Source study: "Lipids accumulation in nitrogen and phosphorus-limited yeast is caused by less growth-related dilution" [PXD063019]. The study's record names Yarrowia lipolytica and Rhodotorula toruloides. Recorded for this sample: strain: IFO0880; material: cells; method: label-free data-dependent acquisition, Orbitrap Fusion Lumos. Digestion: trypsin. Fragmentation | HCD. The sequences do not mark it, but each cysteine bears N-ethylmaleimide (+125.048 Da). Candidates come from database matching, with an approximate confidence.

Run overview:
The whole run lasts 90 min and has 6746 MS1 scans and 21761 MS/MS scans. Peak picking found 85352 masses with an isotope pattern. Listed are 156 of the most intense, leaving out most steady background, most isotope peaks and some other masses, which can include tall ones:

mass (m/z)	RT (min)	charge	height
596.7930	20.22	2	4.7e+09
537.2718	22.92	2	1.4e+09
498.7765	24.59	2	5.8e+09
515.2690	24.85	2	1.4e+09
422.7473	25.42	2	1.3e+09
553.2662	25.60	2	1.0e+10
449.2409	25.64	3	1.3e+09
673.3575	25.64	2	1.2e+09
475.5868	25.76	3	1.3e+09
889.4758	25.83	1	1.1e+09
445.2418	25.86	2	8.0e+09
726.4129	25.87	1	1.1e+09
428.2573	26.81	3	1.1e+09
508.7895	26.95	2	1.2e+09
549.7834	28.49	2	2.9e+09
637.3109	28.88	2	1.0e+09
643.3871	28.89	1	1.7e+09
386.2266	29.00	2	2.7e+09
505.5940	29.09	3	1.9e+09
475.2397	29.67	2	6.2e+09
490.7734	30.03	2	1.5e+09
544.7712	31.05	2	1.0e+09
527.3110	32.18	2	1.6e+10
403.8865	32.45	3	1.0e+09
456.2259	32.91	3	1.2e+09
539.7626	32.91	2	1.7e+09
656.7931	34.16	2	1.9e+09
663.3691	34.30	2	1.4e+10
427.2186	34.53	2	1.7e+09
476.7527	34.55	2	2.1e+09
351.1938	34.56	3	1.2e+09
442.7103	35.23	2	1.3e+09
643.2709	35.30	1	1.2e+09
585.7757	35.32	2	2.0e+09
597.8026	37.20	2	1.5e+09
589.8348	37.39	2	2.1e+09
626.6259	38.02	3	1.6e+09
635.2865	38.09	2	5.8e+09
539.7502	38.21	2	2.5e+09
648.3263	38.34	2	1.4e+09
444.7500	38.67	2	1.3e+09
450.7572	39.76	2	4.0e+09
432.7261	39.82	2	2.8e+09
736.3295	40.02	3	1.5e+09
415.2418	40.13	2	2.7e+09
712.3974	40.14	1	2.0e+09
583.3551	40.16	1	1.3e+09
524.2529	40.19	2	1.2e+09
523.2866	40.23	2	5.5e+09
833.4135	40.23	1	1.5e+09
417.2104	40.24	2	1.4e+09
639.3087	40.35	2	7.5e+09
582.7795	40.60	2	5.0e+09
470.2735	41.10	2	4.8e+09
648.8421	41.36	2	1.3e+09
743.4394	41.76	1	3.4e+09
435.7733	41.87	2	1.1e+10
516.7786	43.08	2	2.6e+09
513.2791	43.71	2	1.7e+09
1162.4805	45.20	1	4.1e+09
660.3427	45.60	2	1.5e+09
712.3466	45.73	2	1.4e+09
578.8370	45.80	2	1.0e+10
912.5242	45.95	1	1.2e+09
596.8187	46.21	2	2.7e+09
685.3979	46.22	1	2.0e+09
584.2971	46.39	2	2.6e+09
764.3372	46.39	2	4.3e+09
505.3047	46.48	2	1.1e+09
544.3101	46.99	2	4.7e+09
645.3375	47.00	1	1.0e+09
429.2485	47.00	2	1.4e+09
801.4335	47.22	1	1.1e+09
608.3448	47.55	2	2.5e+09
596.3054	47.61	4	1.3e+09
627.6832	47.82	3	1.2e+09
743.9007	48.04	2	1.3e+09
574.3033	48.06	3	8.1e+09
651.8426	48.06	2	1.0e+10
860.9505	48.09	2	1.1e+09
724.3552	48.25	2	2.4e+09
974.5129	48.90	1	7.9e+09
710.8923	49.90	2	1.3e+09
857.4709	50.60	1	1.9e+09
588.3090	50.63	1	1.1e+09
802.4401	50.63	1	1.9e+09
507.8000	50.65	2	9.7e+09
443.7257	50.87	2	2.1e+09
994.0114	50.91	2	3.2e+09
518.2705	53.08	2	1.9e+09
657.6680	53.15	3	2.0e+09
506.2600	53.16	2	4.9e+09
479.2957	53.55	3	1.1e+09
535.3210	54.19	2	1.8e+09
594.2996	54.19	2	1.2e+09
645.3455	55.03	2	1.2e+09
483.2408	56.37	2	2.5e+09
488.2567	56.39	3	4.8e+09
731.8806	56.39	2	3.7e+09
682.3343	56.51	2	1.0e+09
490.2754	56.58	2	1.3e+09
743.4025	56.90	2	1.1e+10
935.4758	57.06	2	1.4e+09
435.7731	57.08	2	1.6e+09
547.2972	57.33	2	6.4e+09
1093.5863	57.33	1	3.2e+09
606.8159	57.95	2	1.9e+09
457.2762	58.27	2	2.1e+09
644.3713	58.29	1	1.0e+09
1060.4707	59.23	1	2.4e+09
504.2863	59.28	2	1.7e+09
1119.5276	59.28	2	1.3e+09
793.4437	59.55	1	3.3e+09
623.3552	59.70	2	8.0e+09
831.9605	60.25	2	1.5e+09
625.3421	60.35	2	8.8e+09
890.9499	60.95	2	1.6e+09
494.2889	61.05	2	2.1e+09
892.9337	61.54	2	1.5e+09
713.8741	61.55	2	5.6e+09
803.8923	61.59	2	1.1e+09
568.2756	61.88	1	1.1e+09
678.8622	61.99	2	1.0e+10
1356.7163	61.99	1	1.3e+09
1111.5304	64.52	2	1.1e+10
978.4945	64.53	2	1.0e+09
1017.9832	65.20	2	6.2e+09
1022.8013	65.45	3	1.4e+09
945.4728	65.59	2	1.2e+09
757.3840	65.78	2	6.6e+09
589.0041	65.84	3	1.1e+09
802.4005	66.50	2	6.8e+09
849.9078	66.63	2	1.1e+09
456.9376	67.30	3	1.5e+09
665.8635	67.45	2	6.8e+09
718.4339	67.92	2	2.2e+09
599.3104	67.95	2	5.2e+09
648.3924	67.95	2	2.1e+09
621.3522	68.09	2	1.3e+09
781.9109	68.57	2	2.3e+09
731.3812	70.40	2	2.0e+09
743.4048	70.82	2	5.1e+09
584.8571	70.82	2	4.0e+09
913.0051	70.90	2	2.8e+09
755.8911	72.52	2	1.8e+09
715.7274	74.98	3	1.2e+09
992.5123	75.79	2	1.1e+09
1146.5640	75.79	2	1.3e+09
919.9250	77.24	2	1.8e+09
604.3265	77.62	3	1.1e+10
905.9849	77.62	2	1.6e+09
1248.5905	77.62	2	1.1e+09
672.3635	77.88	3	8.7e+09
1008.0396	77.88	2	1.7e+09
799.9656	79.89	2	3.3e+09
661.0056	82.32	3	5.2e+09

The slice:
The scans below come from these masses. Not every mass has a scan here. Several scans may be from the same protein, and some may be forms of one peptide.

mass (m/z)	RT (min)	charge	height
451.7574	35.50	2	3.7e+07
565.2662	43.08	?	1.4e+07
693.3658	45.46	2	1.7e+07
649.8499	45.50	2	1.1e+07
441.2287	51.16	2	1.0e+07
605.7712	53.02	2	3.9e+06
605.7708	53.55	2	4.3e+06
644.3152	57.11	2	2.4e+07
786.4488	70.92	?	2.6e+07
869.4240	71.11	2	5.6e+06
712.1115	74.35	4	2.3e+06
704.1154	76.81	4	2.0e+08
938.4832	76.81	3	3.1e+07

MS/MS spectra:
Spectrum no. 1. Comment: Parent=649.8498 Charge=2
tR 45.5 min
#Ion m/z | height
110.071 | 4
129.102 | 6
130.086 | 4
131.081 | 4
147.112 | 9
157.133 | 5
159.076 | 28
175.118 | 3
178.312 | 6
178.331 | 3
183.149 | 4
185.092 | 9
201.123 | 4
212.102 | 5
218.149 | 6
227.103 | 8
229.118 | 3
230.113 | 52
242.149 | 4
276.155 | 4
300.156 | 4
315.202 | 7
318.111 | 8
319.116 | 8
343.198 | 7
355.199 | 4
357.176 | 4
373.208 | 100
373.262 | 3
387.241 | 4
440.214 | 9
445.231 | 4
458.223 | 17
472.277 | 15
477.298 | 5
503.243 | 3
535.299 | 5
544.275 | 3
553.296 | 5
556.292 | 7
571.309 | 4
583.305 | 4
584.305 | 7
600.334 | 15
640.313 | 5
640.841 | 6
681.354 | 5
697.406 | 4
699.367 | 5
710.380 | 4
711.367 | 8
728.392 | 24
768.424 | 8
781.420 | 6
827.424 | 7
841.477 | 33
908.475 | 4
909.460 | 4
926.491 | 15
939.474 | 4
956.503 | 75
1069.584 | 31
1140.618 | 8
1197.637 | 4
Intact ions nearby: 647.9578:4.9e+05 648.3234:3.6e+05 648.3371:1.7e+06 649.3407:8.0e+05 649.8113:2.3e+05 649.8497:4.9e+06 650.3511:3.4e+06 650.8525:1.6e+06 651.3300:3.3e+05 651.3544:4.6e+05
Peak labels:
147.112 y1 +K
276.155 y2 +E
373.208 y3 +P
472.277 y4 +V
600.334 y5 +Q
728.392 y6 +Q
841.477 y7 +L
956.503 y8 +D
1069.584 y9 +L
535.299 y9^2
1140.618 y10 +A
1197.637 y11 +G
159.076 b2 +TG
230.113 b3 +A
343.198 b4 +L
458.223 b5 +D
571.309 b6 +L
699.367 b7 +Q
827.424 b8 +Q
926.491 b9 +V
129.102 y1-18
130.086 y1-17
355.199 y3-18
583.305 y5-17
710.380 y6-18
711.367 y6-17
939.474 y8-17
212.102 b3-18
440.214 b5-18
553.296 b6-18
681.354 b7-18
908.475 b9-18
909.460 b9-17
131.081 a2
315.202 a4
640.841 prec-18^2
201.123 int(LD-28)
227.103 int(PE)
229.118 int(LD)
242.149 int(LQ)
300.156 int(ALD)
357.176 int(DLQ)
Suggested sequence: TGALDLQQVPEK
Probability correct: 99%
Other candidates: none close

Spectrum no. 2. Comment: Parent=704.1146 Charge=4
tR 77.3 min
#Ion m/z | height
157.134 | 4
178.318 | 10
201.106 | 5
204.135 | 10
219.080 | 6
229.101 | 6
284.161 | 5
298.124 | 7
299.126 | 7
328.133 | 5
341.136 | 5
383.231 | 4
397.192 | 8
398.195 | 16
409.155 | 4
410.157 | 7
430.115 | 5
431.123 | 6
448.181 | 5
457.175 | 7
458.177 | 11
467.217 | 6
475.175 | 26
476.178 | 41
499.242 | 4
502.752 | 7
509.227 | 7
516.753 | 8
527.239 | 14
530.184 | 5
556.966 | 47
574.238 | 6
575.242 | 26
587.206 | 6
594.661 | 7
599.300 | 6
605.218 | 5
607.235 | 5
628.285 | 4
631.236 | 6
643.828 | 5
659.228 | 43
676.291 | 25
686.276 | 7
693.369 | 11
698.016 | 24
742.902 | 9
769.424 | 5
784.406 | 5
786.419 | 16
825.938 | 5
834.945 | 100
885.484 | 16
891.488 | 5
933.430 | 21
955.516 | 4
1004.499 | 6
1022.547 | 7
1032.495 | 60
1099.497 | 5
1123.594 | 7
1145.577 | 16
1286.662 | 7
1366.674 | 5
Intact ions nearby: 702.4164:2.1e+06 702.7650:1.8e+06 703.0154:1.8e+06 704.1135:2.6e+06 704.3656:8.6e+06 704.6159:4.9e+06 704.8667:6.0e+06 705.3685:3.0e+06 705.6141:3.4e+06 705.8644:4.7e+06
Peak labels:
204.135 y2 +GK
885.484 y8
1022.547 y9 +H
1123.594 y10 +T
1286.662 y11 +Y
643.828 y11^2
693.369 y12^2 +V
742.902 y13^2 +V
786.419 y14^2 +S
834.945 y15^2 +P
556.966 y15^3
891.488 y16^2 +I
594.661 y16^3
599.300 b6
933.430 b9 +NYG
467.217 b9^2
1032.495 b10 +V
516.753 b10^2
1145.577 b11 +I
825.938 y15-18^2
1004.499 a10
284.161 int(PSV)
383.231 int(PSVV)
Suggested sequence: TGFGHVNYGVIPSVVYTHPEVAWVGK
Probability correct: 90%
Other candidates: none close

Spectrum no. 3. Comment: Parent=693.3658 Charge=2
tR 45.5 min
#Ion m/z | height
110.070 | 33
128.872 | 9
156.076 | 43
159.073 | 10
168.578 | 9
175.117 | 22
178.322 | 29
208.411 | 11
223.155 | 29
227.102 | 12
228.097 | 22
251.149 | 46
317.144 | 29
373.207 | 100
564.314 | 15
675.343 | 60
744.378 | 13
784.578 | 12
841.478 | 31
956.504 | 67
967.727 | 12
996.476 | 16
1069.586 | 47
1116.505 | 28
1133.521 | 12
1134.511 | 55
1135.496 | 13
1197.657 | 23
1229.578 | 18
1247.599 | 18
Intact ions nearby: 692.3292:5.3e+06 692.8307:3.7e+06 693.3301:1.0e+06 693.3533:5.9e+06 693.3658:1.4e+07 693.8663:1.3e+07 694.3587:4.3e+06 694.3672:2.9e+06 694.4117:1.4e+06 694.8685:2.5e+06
Against scan 1, the neutral mass is about 87.03 Da heavier. Recurring here: that scan's y3, y7, y8, y9 and y11. Shifted by that mass: scan 1's b3 to 317.144 (b4 here).
Peak labels:
373.207 y3 +PEK
841.478 y7
956.504 y8 +D
1069.586 y9 +L
1197.657 y11 +GA
317.144 b4
228.097 b3-18
Suggested sequence: STGALDLQQVPEK
Probability correct: 90%
Other candidates: none close

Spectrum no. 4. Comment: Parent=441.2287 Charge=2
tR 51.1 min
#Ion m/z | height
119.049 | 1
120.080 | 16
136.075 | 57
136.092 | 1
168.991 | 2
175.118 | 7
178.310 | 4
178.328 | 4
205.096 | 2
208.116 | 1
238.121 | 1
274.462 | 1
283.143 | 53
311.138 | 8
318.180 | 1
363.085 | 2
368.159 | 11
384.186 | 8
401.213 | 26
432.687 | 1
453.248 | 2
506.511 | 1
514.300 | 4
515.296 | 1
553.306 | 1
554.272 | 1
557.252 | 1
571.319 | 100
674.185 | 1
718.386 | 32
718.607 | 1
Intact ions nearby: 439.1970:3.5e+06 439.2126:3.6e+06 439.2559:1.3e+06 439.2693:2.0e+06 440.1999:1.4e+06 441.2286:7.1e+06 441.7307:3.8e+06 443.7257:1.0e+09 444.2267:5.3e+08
Peak labels:
175.118 y1 +R
401.213 y3 +PE
514.300 y4 +L
571.319 y5 +G
718.386 y6 +F
311.138 b2 +YF
368.159 b3 +G
384.186 y3-17
553.306 y5-18
283.143 a2
205.096 int(FG)
318.180 int(FGL)
120.080 Imm-F
136.075 Imm-Y
Suggested sequence: YFGLPER
Probability correct: 99%
Other candidates: none close

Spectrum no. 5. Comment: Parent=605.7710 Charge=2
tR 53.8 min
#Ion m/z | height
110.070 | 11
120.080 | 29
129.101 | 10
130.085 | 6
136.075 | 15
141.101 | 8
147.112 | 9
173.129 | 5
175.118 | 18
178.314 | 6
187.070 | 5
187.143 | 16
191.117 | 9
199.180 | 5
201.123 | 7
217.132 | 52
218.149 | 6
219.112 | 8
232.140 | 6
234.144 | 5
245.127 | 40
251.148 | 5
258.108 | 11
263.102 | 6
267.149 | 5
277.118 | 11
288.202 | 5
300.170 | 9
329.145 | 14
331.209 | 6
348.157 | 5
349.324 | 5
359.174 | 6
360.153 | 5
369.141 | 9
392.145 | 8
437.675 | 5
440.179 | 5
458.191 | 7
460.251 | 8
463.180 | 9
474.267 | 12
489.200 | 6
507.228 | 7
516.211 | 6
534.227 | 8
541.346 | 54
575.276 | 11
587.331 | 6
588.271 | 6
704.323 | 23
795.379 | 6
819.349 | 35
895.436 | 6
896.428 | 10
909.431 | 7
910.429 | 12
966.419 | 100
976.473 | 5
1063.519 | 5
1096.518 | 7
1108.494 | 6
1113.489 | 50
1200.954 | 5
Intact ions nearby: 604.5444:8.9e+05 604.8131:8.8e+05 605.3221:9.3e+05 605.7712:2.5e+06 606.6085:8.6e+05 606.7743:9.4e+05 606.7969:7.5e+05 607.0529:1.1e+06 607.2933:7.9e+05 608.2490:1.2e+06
Peak labels:
175.118 y1 +R
232.140 y2 +G
331.209 y3 +V
460.251 y4 +E
575.276 y5 +D
704.323 y6 +E
819.349 y7 +D
966.419 y8 +F
1113.489 y9 +F
245.127 b2 +PF
507.228 b4 +FD
217.132 a2
263.102 int(FD)
392.145 int(FDE)
120.080 Imm-F
Suggested sequence: PFFDEDEVGR
Probability correct: 99%
Other candidates: none close

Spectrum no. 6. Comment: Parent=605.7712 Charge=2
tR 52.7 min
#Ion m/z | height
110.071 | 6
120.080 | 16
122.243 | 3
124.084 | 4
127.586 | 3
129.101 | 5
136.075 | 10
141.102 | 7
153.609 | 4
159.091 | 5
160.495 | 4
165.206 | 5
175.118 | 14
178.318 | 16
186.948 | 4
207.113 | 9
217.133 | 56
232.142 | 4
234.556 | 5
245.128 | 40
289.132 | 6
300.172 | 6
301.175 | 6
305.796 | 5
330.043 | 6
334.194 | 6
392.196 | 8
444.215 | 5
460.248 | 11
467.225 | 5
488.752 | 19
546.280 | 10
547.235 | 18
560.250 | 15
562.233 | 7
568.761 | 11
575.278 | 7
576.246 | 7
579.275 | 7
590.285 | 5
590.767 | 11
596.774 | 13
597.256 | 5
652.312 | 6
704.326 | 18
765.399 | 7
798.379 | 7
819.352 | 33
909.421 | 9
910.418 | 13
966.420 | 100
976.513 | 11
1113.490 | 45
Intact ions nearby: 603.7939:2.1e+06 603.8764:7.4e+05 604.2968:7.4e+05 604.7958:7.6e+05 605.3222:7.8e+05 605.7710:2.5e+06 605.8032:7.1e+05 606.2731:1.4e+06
Same precursor as scan 5. The peaks in common include that scan's y1, y2, y4, y5, y6, y7, y8 and y9.
Peak labels:
175.118 y1 +R
232.142 y2 +G
460.248 y4 +EV
575.278 y5 +D
704.326 y6 +E
819.352 y7 +D
966.420 y8 +F
1113.490 y9 +F
245.128 b2 +PF
392.196 b3 +F
217.133 a2
596.774 prec-18^2
597.256 prec-17^2
120.080 Imm-F
Suggested sequence: PFFDEDEVGR
Probability correct: 99%
Other candidates: none close

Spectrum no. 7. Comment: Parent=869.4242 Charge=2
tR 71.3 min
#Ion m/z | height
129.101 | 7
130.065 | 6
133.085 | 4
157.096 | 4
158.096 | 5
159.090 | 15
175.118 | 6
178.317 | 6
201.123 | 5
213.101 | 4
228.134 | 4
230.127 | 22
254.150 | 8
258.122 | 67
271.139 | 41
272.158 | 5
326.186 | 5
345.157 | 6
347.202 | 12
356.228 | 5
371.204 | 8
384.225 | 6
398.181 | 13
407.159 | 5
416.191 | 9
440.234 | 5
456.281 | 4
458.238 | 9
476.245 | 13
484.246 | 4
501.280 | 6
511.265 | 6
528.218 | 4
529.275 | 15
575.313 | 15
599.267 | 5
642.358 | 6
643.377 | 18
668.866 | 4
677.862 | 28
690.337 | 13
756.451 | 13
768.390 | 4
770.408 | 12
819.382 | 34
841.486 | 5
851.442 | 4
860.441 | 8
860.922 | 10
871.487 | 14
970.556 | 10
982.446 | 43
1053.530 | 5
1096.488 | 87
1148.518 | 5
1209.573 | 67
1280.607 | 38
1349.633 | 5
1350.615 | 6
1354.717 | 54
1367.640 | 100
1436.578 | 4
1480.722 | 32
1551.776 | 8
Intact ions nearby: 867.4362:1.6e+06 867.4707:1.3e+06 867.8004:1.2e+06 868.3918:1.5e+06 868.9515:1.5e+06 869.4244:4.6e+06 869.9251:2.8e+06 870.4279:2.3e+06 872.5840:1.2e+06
Peak labels:
175.118 y1 +R
347.202 y3 +TA
476.245 y4 +E
575.313 y5 +V
690.337 y6 +D
819.382 y7 +E
982.446 y8 +Y
1096.488 y9 +N
1209.573 y10 +L
1280.607 y11 +A
1367.640 y12 +S
1480.722 y13 +I
258.122 b2 +WA
371.204 b3 +I
458.238 b4 +S
529.275 b5 +A
642.358 b6 +L
1349.633 y12-18
1350.615 y12-17
511.265 b5-18
230.127 a2
501.280 a5
201.123 int(IS)
228.134 int(LN)
254.150 int(AIS-18)
272.158 int(AIS)
159.090 Imm-W
Suggested sequence: WAISALNYEDVETAR
Probability correct: 99%
Other candidates: none close

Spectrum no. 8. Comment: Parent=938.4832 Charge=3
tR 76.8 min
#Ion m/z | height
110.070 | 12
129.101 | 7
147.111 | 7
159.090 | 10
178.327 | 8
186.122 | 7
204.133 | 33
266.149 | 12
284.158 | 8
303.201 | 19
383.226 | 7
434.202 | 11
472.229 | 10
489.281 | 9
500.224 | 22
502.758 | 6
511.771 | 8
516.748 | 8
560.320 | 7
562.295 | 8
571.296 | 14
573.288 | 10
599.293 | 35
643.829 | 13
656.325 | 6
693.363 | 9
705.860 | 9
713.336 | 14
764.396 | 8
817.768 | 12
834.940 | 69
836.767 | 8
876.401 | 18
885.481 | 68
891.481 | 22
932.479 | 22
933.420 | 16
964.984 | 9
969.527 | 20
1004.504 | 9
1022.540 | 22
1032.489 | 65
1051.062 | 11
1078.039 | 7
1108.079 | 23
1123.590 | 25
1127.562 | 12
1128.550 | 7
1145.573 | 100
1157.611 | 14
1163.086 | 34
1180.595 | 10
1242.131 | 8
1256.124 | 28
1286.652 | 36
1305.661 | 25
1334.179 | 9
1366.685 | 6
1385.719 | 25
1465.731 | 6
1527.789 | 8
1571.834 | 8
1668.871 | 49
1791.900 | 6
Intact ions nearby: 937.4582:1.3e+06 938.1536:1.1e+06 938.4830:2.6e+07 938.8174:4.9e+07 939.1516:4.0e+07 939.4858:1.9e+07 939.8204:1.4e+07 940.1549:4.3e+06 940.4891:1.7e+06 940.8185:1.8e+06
The same neutral mass as scan 2, in a different charge state. The peaks in common include that scan's y8, y9, y10, y11, y11^2, y12^2, y15^2 and y16^2.
Peak labels:
147.111 y1 +K
204.133 y2 +G
303.201 y3 +V
489.281 y4 +W
560.320 y5 +A
885.481 y8 +PEV
1022.540 y9 +H
511.771 y9^2
1123.590 y10 +T
562.295 y10^2
1286.652 y11 +Y
643.829 y11^2
1385.719 y12 +V
693.363 y12^2
1668.871 y15 +PSV
834.940 y15^2
891.481 y16^2 +I
969.527 y18^2 +GV
1051.062 y19^2 +Y
1108.079 y20^2 +N
1157.611 y21^2 +V
836.767 y23^3 +GH
500.224 b5
599.293 b6 +V
713.336 b7 +N
876.401 b8 +Y
933.420 b9 +G
1032.489 b10 +V
516.748 b10^2
1145.573 b11 +I
573.288 b11^2
1527.789 b15
764.396 b15^2
1791.900 b17 +YT
964.984 b18^2 +H
1078.039 b20^2 +PE
1127.562 b21^2 +V
1163.086 b22^2 +A
1256.124 b23^2 +W
1305.661 b24^2 +V
1334.179 b25^2 +G
129.101 y1-18
186.122 y2-18
1128.550 b11-17
656.325 b13-18^2
705.860 b14-18^2
1004.504 b19-18^2
472.229 a5
571.296 a6
932.479 prec-18^3
266.149 int(PSV-18)
284.158 int(PSV)
383.226 int(PSVV)
434.202 int(VNYG)
110.070 Imm-H
159.090 Imm-W
Suggested sequence: TGFGHVNYGVIPSVVYTHPEVAWVGK
Probability correct: 99%
Other candidates: none close

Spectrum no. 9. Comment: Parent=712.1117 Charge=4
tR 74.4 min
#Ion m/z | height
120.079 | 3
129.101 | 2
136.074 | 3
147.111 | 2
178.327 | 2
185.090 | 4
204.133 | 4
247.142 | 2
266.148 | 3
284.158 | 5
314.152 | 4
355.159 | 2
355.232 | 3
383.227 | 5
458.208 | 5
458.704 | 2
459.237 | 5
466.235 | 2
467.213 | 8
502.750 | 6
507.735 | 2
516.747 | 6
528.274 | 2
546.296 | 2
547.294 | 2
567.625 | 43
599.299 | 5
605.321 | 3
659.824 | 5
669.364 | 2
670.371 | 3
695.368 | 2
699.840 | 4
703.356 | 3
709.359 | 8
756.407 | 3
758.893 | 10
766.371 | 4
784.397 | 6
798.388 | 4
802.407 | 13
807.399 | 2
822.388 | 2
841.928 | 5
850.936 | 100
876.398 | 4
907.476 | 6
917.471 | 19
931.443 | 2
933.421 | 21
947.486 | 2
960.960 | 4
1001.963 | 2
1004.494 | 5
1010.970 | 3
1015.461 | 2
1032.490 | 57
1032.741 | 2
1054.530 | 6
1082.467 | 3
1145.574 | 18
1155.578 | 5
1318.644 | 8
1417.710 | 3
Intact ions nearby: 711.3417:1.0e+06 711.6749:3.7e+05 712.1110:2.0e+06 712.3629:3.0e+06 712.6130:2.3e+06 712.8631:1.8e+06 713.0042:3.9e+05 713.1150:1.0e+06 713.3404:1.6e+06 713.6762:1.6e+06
Compared with scan 2, the neutral mass is about 31.99 Da heavier. The peaks in common include scan 2's b6, b9, b9^2, b10, b10^2, b11 and y2. Moved by the same mass, divided by the ion's charge: scan 2's y8 to 917.471, y9 to 1054.530, y10 to 1155.578, y11 to 1318.644, y11^2 to 659.824.
Peak labels:
147.111 y1 +K
204.133 y2 +G
917.471 y8
459.237 y8^2
1054.530 y9 +H
1155.578 y10 +T
1318.644 y11 +Y
659.824 y11^2
1417.710 y12 +V
709.359 y12^2
758.893 y13^2 +V
802.407 y14^2 +S
850.936 y15^2 +P
567.625 y15^3
907.476 y16^2 +I
605.321 y16^3
599.299 b6
876.398 b8 +NY
933.421 b9 +G
467.213 b9^2
1032.490 b10 +V
516.747 b10^2
1145.574 b11 +I
129.101 y1-18
841.928 y15-18^2
458.208 b9-18^2
458.704 b9-17^2
1015.461 b10-17
1004.494 a10
185.090 int(PS)
266.148 int(PSV-18)
284.158 int(PSV)
383.227 int(PSVV)
120.079 Imm-F
136.074 Imm-Y
Suggested sequence: TGFGHVNYGVIPSVVYTHPEVAW(diox)VGK
Probability correct: 80%
Other candidates: none close

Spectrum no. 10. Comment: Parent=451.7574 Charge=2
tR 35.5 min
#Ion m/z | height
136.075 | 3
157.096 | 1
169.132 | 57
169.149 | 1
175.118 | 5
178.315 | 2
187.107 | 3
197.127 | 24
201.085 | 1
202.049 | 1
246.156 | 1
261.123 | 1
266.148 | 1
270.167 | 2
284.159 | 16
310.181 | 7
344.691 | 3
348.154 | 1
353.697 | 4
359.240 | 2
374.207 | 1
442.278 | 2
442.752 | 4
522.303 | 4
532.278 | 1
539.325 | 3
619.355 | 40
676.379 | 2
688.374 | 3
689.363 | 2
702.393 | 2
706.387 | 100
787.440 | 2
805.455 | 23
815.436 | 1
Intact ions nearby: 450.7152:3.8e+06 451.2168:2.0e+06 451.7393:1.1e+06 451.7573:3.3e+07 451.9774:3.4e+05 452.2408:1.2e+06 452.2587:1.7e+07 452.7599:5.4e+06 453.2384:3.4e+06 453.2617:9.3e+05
Peak labels:
175.118 y1 +R
246.156 y2 +A
359.240 y3 +L
522.303 y4 +Y
619.355 y5 +P
310.181 y5^2
706.387 y6 +S
353.697 y6^2
805.455 y7 +V
197.127 b2 +PV
284.159 b3 +S
688.374 y6-18
689.363 y6-17
344.691 y6-18^2
787.440 y7-18
266.148 b3-18
169.132 a2
442.752 prec-18^2
187.107 int(VS)
261.123 int(PY)
348.154 int(SPY)
374.207 int(PYL)
136.075 Imm-Y
Suggested sequence: PVSPYLAR
Probability correct: 99%
Other candidates: none close

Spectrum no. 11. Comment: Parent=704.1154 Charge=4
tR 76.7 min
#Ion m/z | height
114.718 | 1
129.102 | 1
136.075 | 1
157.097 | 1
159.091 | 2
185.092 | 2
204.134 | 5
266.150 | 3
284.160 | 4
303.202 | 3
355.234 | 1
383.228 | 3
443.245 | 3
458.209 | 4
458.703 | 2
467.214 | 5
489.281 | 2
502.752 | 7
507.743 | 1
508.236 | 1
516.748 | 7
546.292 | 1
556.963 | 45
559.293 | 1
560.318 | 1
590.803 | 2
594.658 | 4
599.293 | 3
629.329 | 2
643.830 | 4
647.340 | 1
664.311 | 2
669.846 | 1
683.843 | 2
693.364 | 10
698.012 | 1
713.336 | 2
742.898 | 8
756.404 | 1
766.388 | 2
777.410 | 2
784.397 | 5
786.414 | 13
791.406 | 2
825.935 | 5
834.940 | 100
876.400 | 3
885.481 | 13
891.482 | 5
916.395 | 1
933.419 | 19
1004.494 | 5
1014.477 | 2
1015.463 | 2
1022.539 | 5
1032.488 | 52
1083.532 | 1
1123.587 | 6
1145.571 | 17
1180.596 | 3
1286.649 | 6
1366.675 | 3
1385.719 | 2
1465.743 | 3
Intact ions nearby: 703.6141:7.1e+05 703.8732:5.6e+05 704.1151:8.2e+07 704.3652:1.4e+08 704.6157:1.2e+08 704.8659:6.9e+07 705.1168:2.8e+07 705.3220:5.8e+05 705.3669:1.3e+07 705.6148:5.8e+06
The same precursor as scan 2. The peaks in common include scan 2's y11^2, y12^2, y13^2, y14^2, y15^2, y15^3, y16^2 and y16^3.
Peak labels:
204.134 y2 +GK
303.202 y3 +V
489.281 y4 +W
560.318 y5 +A
885.481 y8 +PEV
443.245 y8^2
1022.539 y9 +H
1123.587 y10 +T
1286.649 y11 +Y
643.830 y11^2
1385.719 y12 +V
693.364 y12^2
742.898 y13^2 +V
786.414 y14^2 +S
834.940 y15^2 +P
556.963 y15^3
891.482 y16^2 +I
594.658 y16^3
599.293 b6
713.336 b7 +N
876.400 b8 +Y
933.419 b9 +G
467.214 b9^2
1032.488 b10 +V
516.748 b10^2
1145.571 b11 +I
129.102 y1-18
777.410 y14-18^2
825.935 y15-18^2
916.395 b9-17
458.209 b9-18^2
458.703 b9-17^2
1014.477 b10-18
1015.463 b10-17
507.743 b10-18^2
508.236 b10-17^2
1004.494 a10
157.097 int(GV)
185.092 int(PS)
266.150 int(PSV-18)
284.160 int(PSV)
383.228 int(PSVV)
546.292 int(PSVVY)
647.340 int(PSVVYT)
136.075 Imm-Y
159.091 Imm-W
Suggested sequence: TGFGHVNYGVIPSVVYTHPEVAWVGK
Probability correct: 99%
Other candidates: none close

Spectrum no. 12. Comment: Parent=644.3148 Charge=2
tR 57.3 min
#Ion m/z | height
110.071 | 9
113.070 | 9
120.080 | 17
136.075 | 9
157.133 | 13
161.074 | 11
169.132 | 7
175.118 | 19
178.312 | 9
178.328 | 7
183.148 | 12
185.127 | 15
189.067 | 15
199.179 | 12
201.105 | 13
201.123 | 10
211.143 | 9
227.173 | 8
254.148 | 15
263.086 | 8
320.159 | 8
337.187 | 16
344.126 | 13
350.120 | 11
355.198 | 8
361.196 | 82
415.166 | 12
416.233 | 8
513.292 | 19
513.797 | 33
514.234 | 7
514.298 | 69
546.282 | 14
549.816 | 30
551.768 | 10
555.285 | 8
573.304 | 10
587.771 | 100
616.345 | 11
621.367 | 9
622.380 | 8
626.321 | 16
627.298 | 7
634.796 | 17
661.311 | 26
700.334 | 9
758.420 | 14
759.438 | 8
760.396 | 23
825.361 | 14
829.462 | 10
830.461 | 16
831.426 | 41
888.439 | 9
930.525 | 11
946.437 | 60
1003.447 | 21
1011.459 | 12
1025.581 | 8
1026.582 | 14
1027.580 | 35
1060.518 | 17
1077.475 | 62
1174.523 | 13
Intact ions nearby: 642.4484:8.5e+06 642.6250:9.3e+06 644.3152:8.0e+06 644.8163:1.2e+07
Peak labels:
175.118 y1 +R
546.282 y4 +LEE
661.311 y5 +D
760.396 y6 +V
831.426 y7 +A
946.437 y8 +D
1077.475 y9 +M
1174.523 y10 +P
587.771 y10^2
211.143 b2 +LP
183.148 a2
344.126 int(PMD)
Suggested sequence: LPMDAVDLEER
Probability correct: 99%
Other candidates: none close

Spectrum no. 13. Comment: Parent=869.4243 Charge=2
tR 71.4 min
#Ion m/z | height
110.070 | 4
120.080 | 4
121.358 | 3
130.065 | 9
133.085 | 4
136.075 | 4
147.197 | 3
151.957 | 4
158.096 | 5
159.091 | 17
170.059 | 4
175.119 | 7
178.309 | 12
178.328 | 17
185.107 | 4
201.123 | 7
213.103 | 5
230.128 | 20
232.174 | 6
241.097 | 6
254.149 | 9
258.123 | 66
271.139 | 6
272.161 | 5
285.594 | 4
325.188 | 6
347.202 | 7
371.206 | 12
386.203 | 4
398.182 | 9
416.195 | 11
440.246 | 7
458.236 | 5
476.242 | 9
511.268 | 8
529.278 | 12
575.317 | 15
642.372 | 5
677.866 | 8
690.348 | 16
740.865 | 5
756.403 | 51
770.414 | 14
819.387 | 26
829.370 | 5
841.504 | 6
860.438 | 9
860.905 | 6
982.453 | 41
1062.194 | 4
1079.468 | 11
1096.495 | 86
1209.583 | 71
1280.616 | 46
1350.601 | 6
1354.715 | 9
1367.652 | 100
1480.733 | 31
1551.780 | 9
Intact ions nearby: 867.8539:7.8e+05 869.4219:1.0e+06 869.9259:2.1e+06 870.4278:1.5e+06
The same precursor as scan 7 and at about the same time. Recurring here: that scan's y6, y7, y8, y9, y10, y11, y12 and y13.
Peak labels:
175.119 y1 +R
347.202 y3 +TA
476.242 y4 +E
575.317 y5 +V
690.348 y6 +D
819.387 y7 +E
982.453 y8 +Y
1096.495 y9 +N
1209.583 y10 +L
1280.616 y11 +A
1367.652 y12 +S
1480.733 y13 +I
740.865 y13^2
1551.780 y14 +A
258.123 b2 +WA
371.206 b3 +I
458.236 b4 +S
529.278 b5 +A
642.372 b6 +L
756.403 b7 +N
1079.468 y9-17
1350.601 y12-17
511.268 b5-18
230.128 a2
860.905 prec-17^2
201.123 int(IS)
254.149 int(AIS-18)
272.161 int(AIS)
386.203 int(SALN)
136.075 Imm-Y
159.091 Imm-W
Suggested sequence: WAISALNYEDVETAR
Probability correct: 99%
Other candidates: none close

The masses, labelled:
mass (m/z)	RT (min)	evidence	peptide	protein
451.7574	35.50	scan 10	PVSPYLAR	Vta1 like-domain containing protein (A0A2T0AAI8)
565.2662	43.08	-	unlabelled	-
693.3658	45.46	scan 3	STGALDLQQVPEK	Dihydrolipoyl dehydrogenase (A0A2T0A1Q7)
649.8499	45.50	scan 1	TGALDLQQVPEK	Dihydrolipoyl dehydrogenase (A0A2T0A1Q7)
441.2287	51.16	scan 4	YFGLPER	BY PROTMAP: gi|472587890|gb|EMS25386.1| transcriptional regulator Ngg1 [Rhodosporidium toruloides NP11] gi|647401606|emb|CDR47968.1| RHTO0S15e04324g1_1 [Rhodosporidium toruloides] (A0A0K3CEG7)
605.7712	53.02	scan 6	PFFDEDEVGR	BY PROTMAP: gi|472587890|gb|EMS25386.1| transcriptional regulator Ngg1 [Rhodosporidium toruloides NP11] gi|647401606|emb|CDR47968.1| RHTO0S15e04324g1_1 [Rhodosporidium toruloides] (A0A0K3CEG7)
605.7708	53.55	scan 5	PFFDEDEVGR	BY PROTMAP: gi|472587890|gb|EMS25386.1| transcriptional regulator Ngg1 [Rhodosporidium toruloides NP11] gi|647401606|emb|CDR47968.1| RHTO0S15e04324g1_1 [Rhodosporidium toruloides] (A0A0K3CEG7)
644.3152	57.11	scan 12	LPMDAVDLEER	BY PROTMAP: gi|472587890|gb|EMS25386.1| transcriptional regulator Ngg1 [Rhodosporidium toruloides NP11] gi|647401606|emb|CDR47968.1| RHTO0S15e04324g1_1 [Rhodosporidium toruloides] (A0A0K3CEG7)
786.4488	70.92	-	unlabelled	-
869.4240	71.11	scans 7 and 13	WAISALNYEDVETAR	Vta1 like-domain containing protein (A0A2T0AAI8)
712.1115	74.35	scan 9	TGFGHVNYGVIPSVVYTHPEVAW(diox)VGK (uncertain)	Dihydrolipoyl dehydrogenase (A0A2T0A1Q7), if the peptide is right
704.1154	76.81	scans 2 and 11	TGFGHVNYGVIPSVVYTHPEVAWVGK	Dihydrolipoyl dehydrogenase (A0A2T0A1Q7)
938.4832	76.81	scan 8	TGFGHVNYGVIPSVVYTHPEVAWVGK	Dihydrolipoyl dehydrogenase (A0A2T0A1Q7)

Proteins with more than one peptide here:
- Scans 1, 2, 3, 8 and 11: 3 peptides of Dihydrolipoyl dehydrogenase (AAT19DRAFT_10040, A0A2T0A1Q7). These scans cover residues 197-209 and 372-397 of its 502 residues. Scan 9 may belong here too.
- Scans 4, 5, 6 and 12: 3 peptides of BY PROTMAP: gi|472587890|gb|EMS25386.1| transcriptional regulator Ngg1 [Rhodosporidium toruloides NP11] gi|647401606|emb|CDR47968.1| RHTO0S15e04324g1_1 [Rhodosporidium toruloides] (FGENESH: predicted gene_7.360, A0A0K3CEG7). These scans cover residues 496-506 and 652-668 of its 702 residues.
- Scans 7, 10 and 13: 2 peptides of Vta1 like-domain containing protein (AAT19DRAFT_14056, A0A2T0AAI8). These scans cover residues 14-21 and 370-384 of its 396 residues.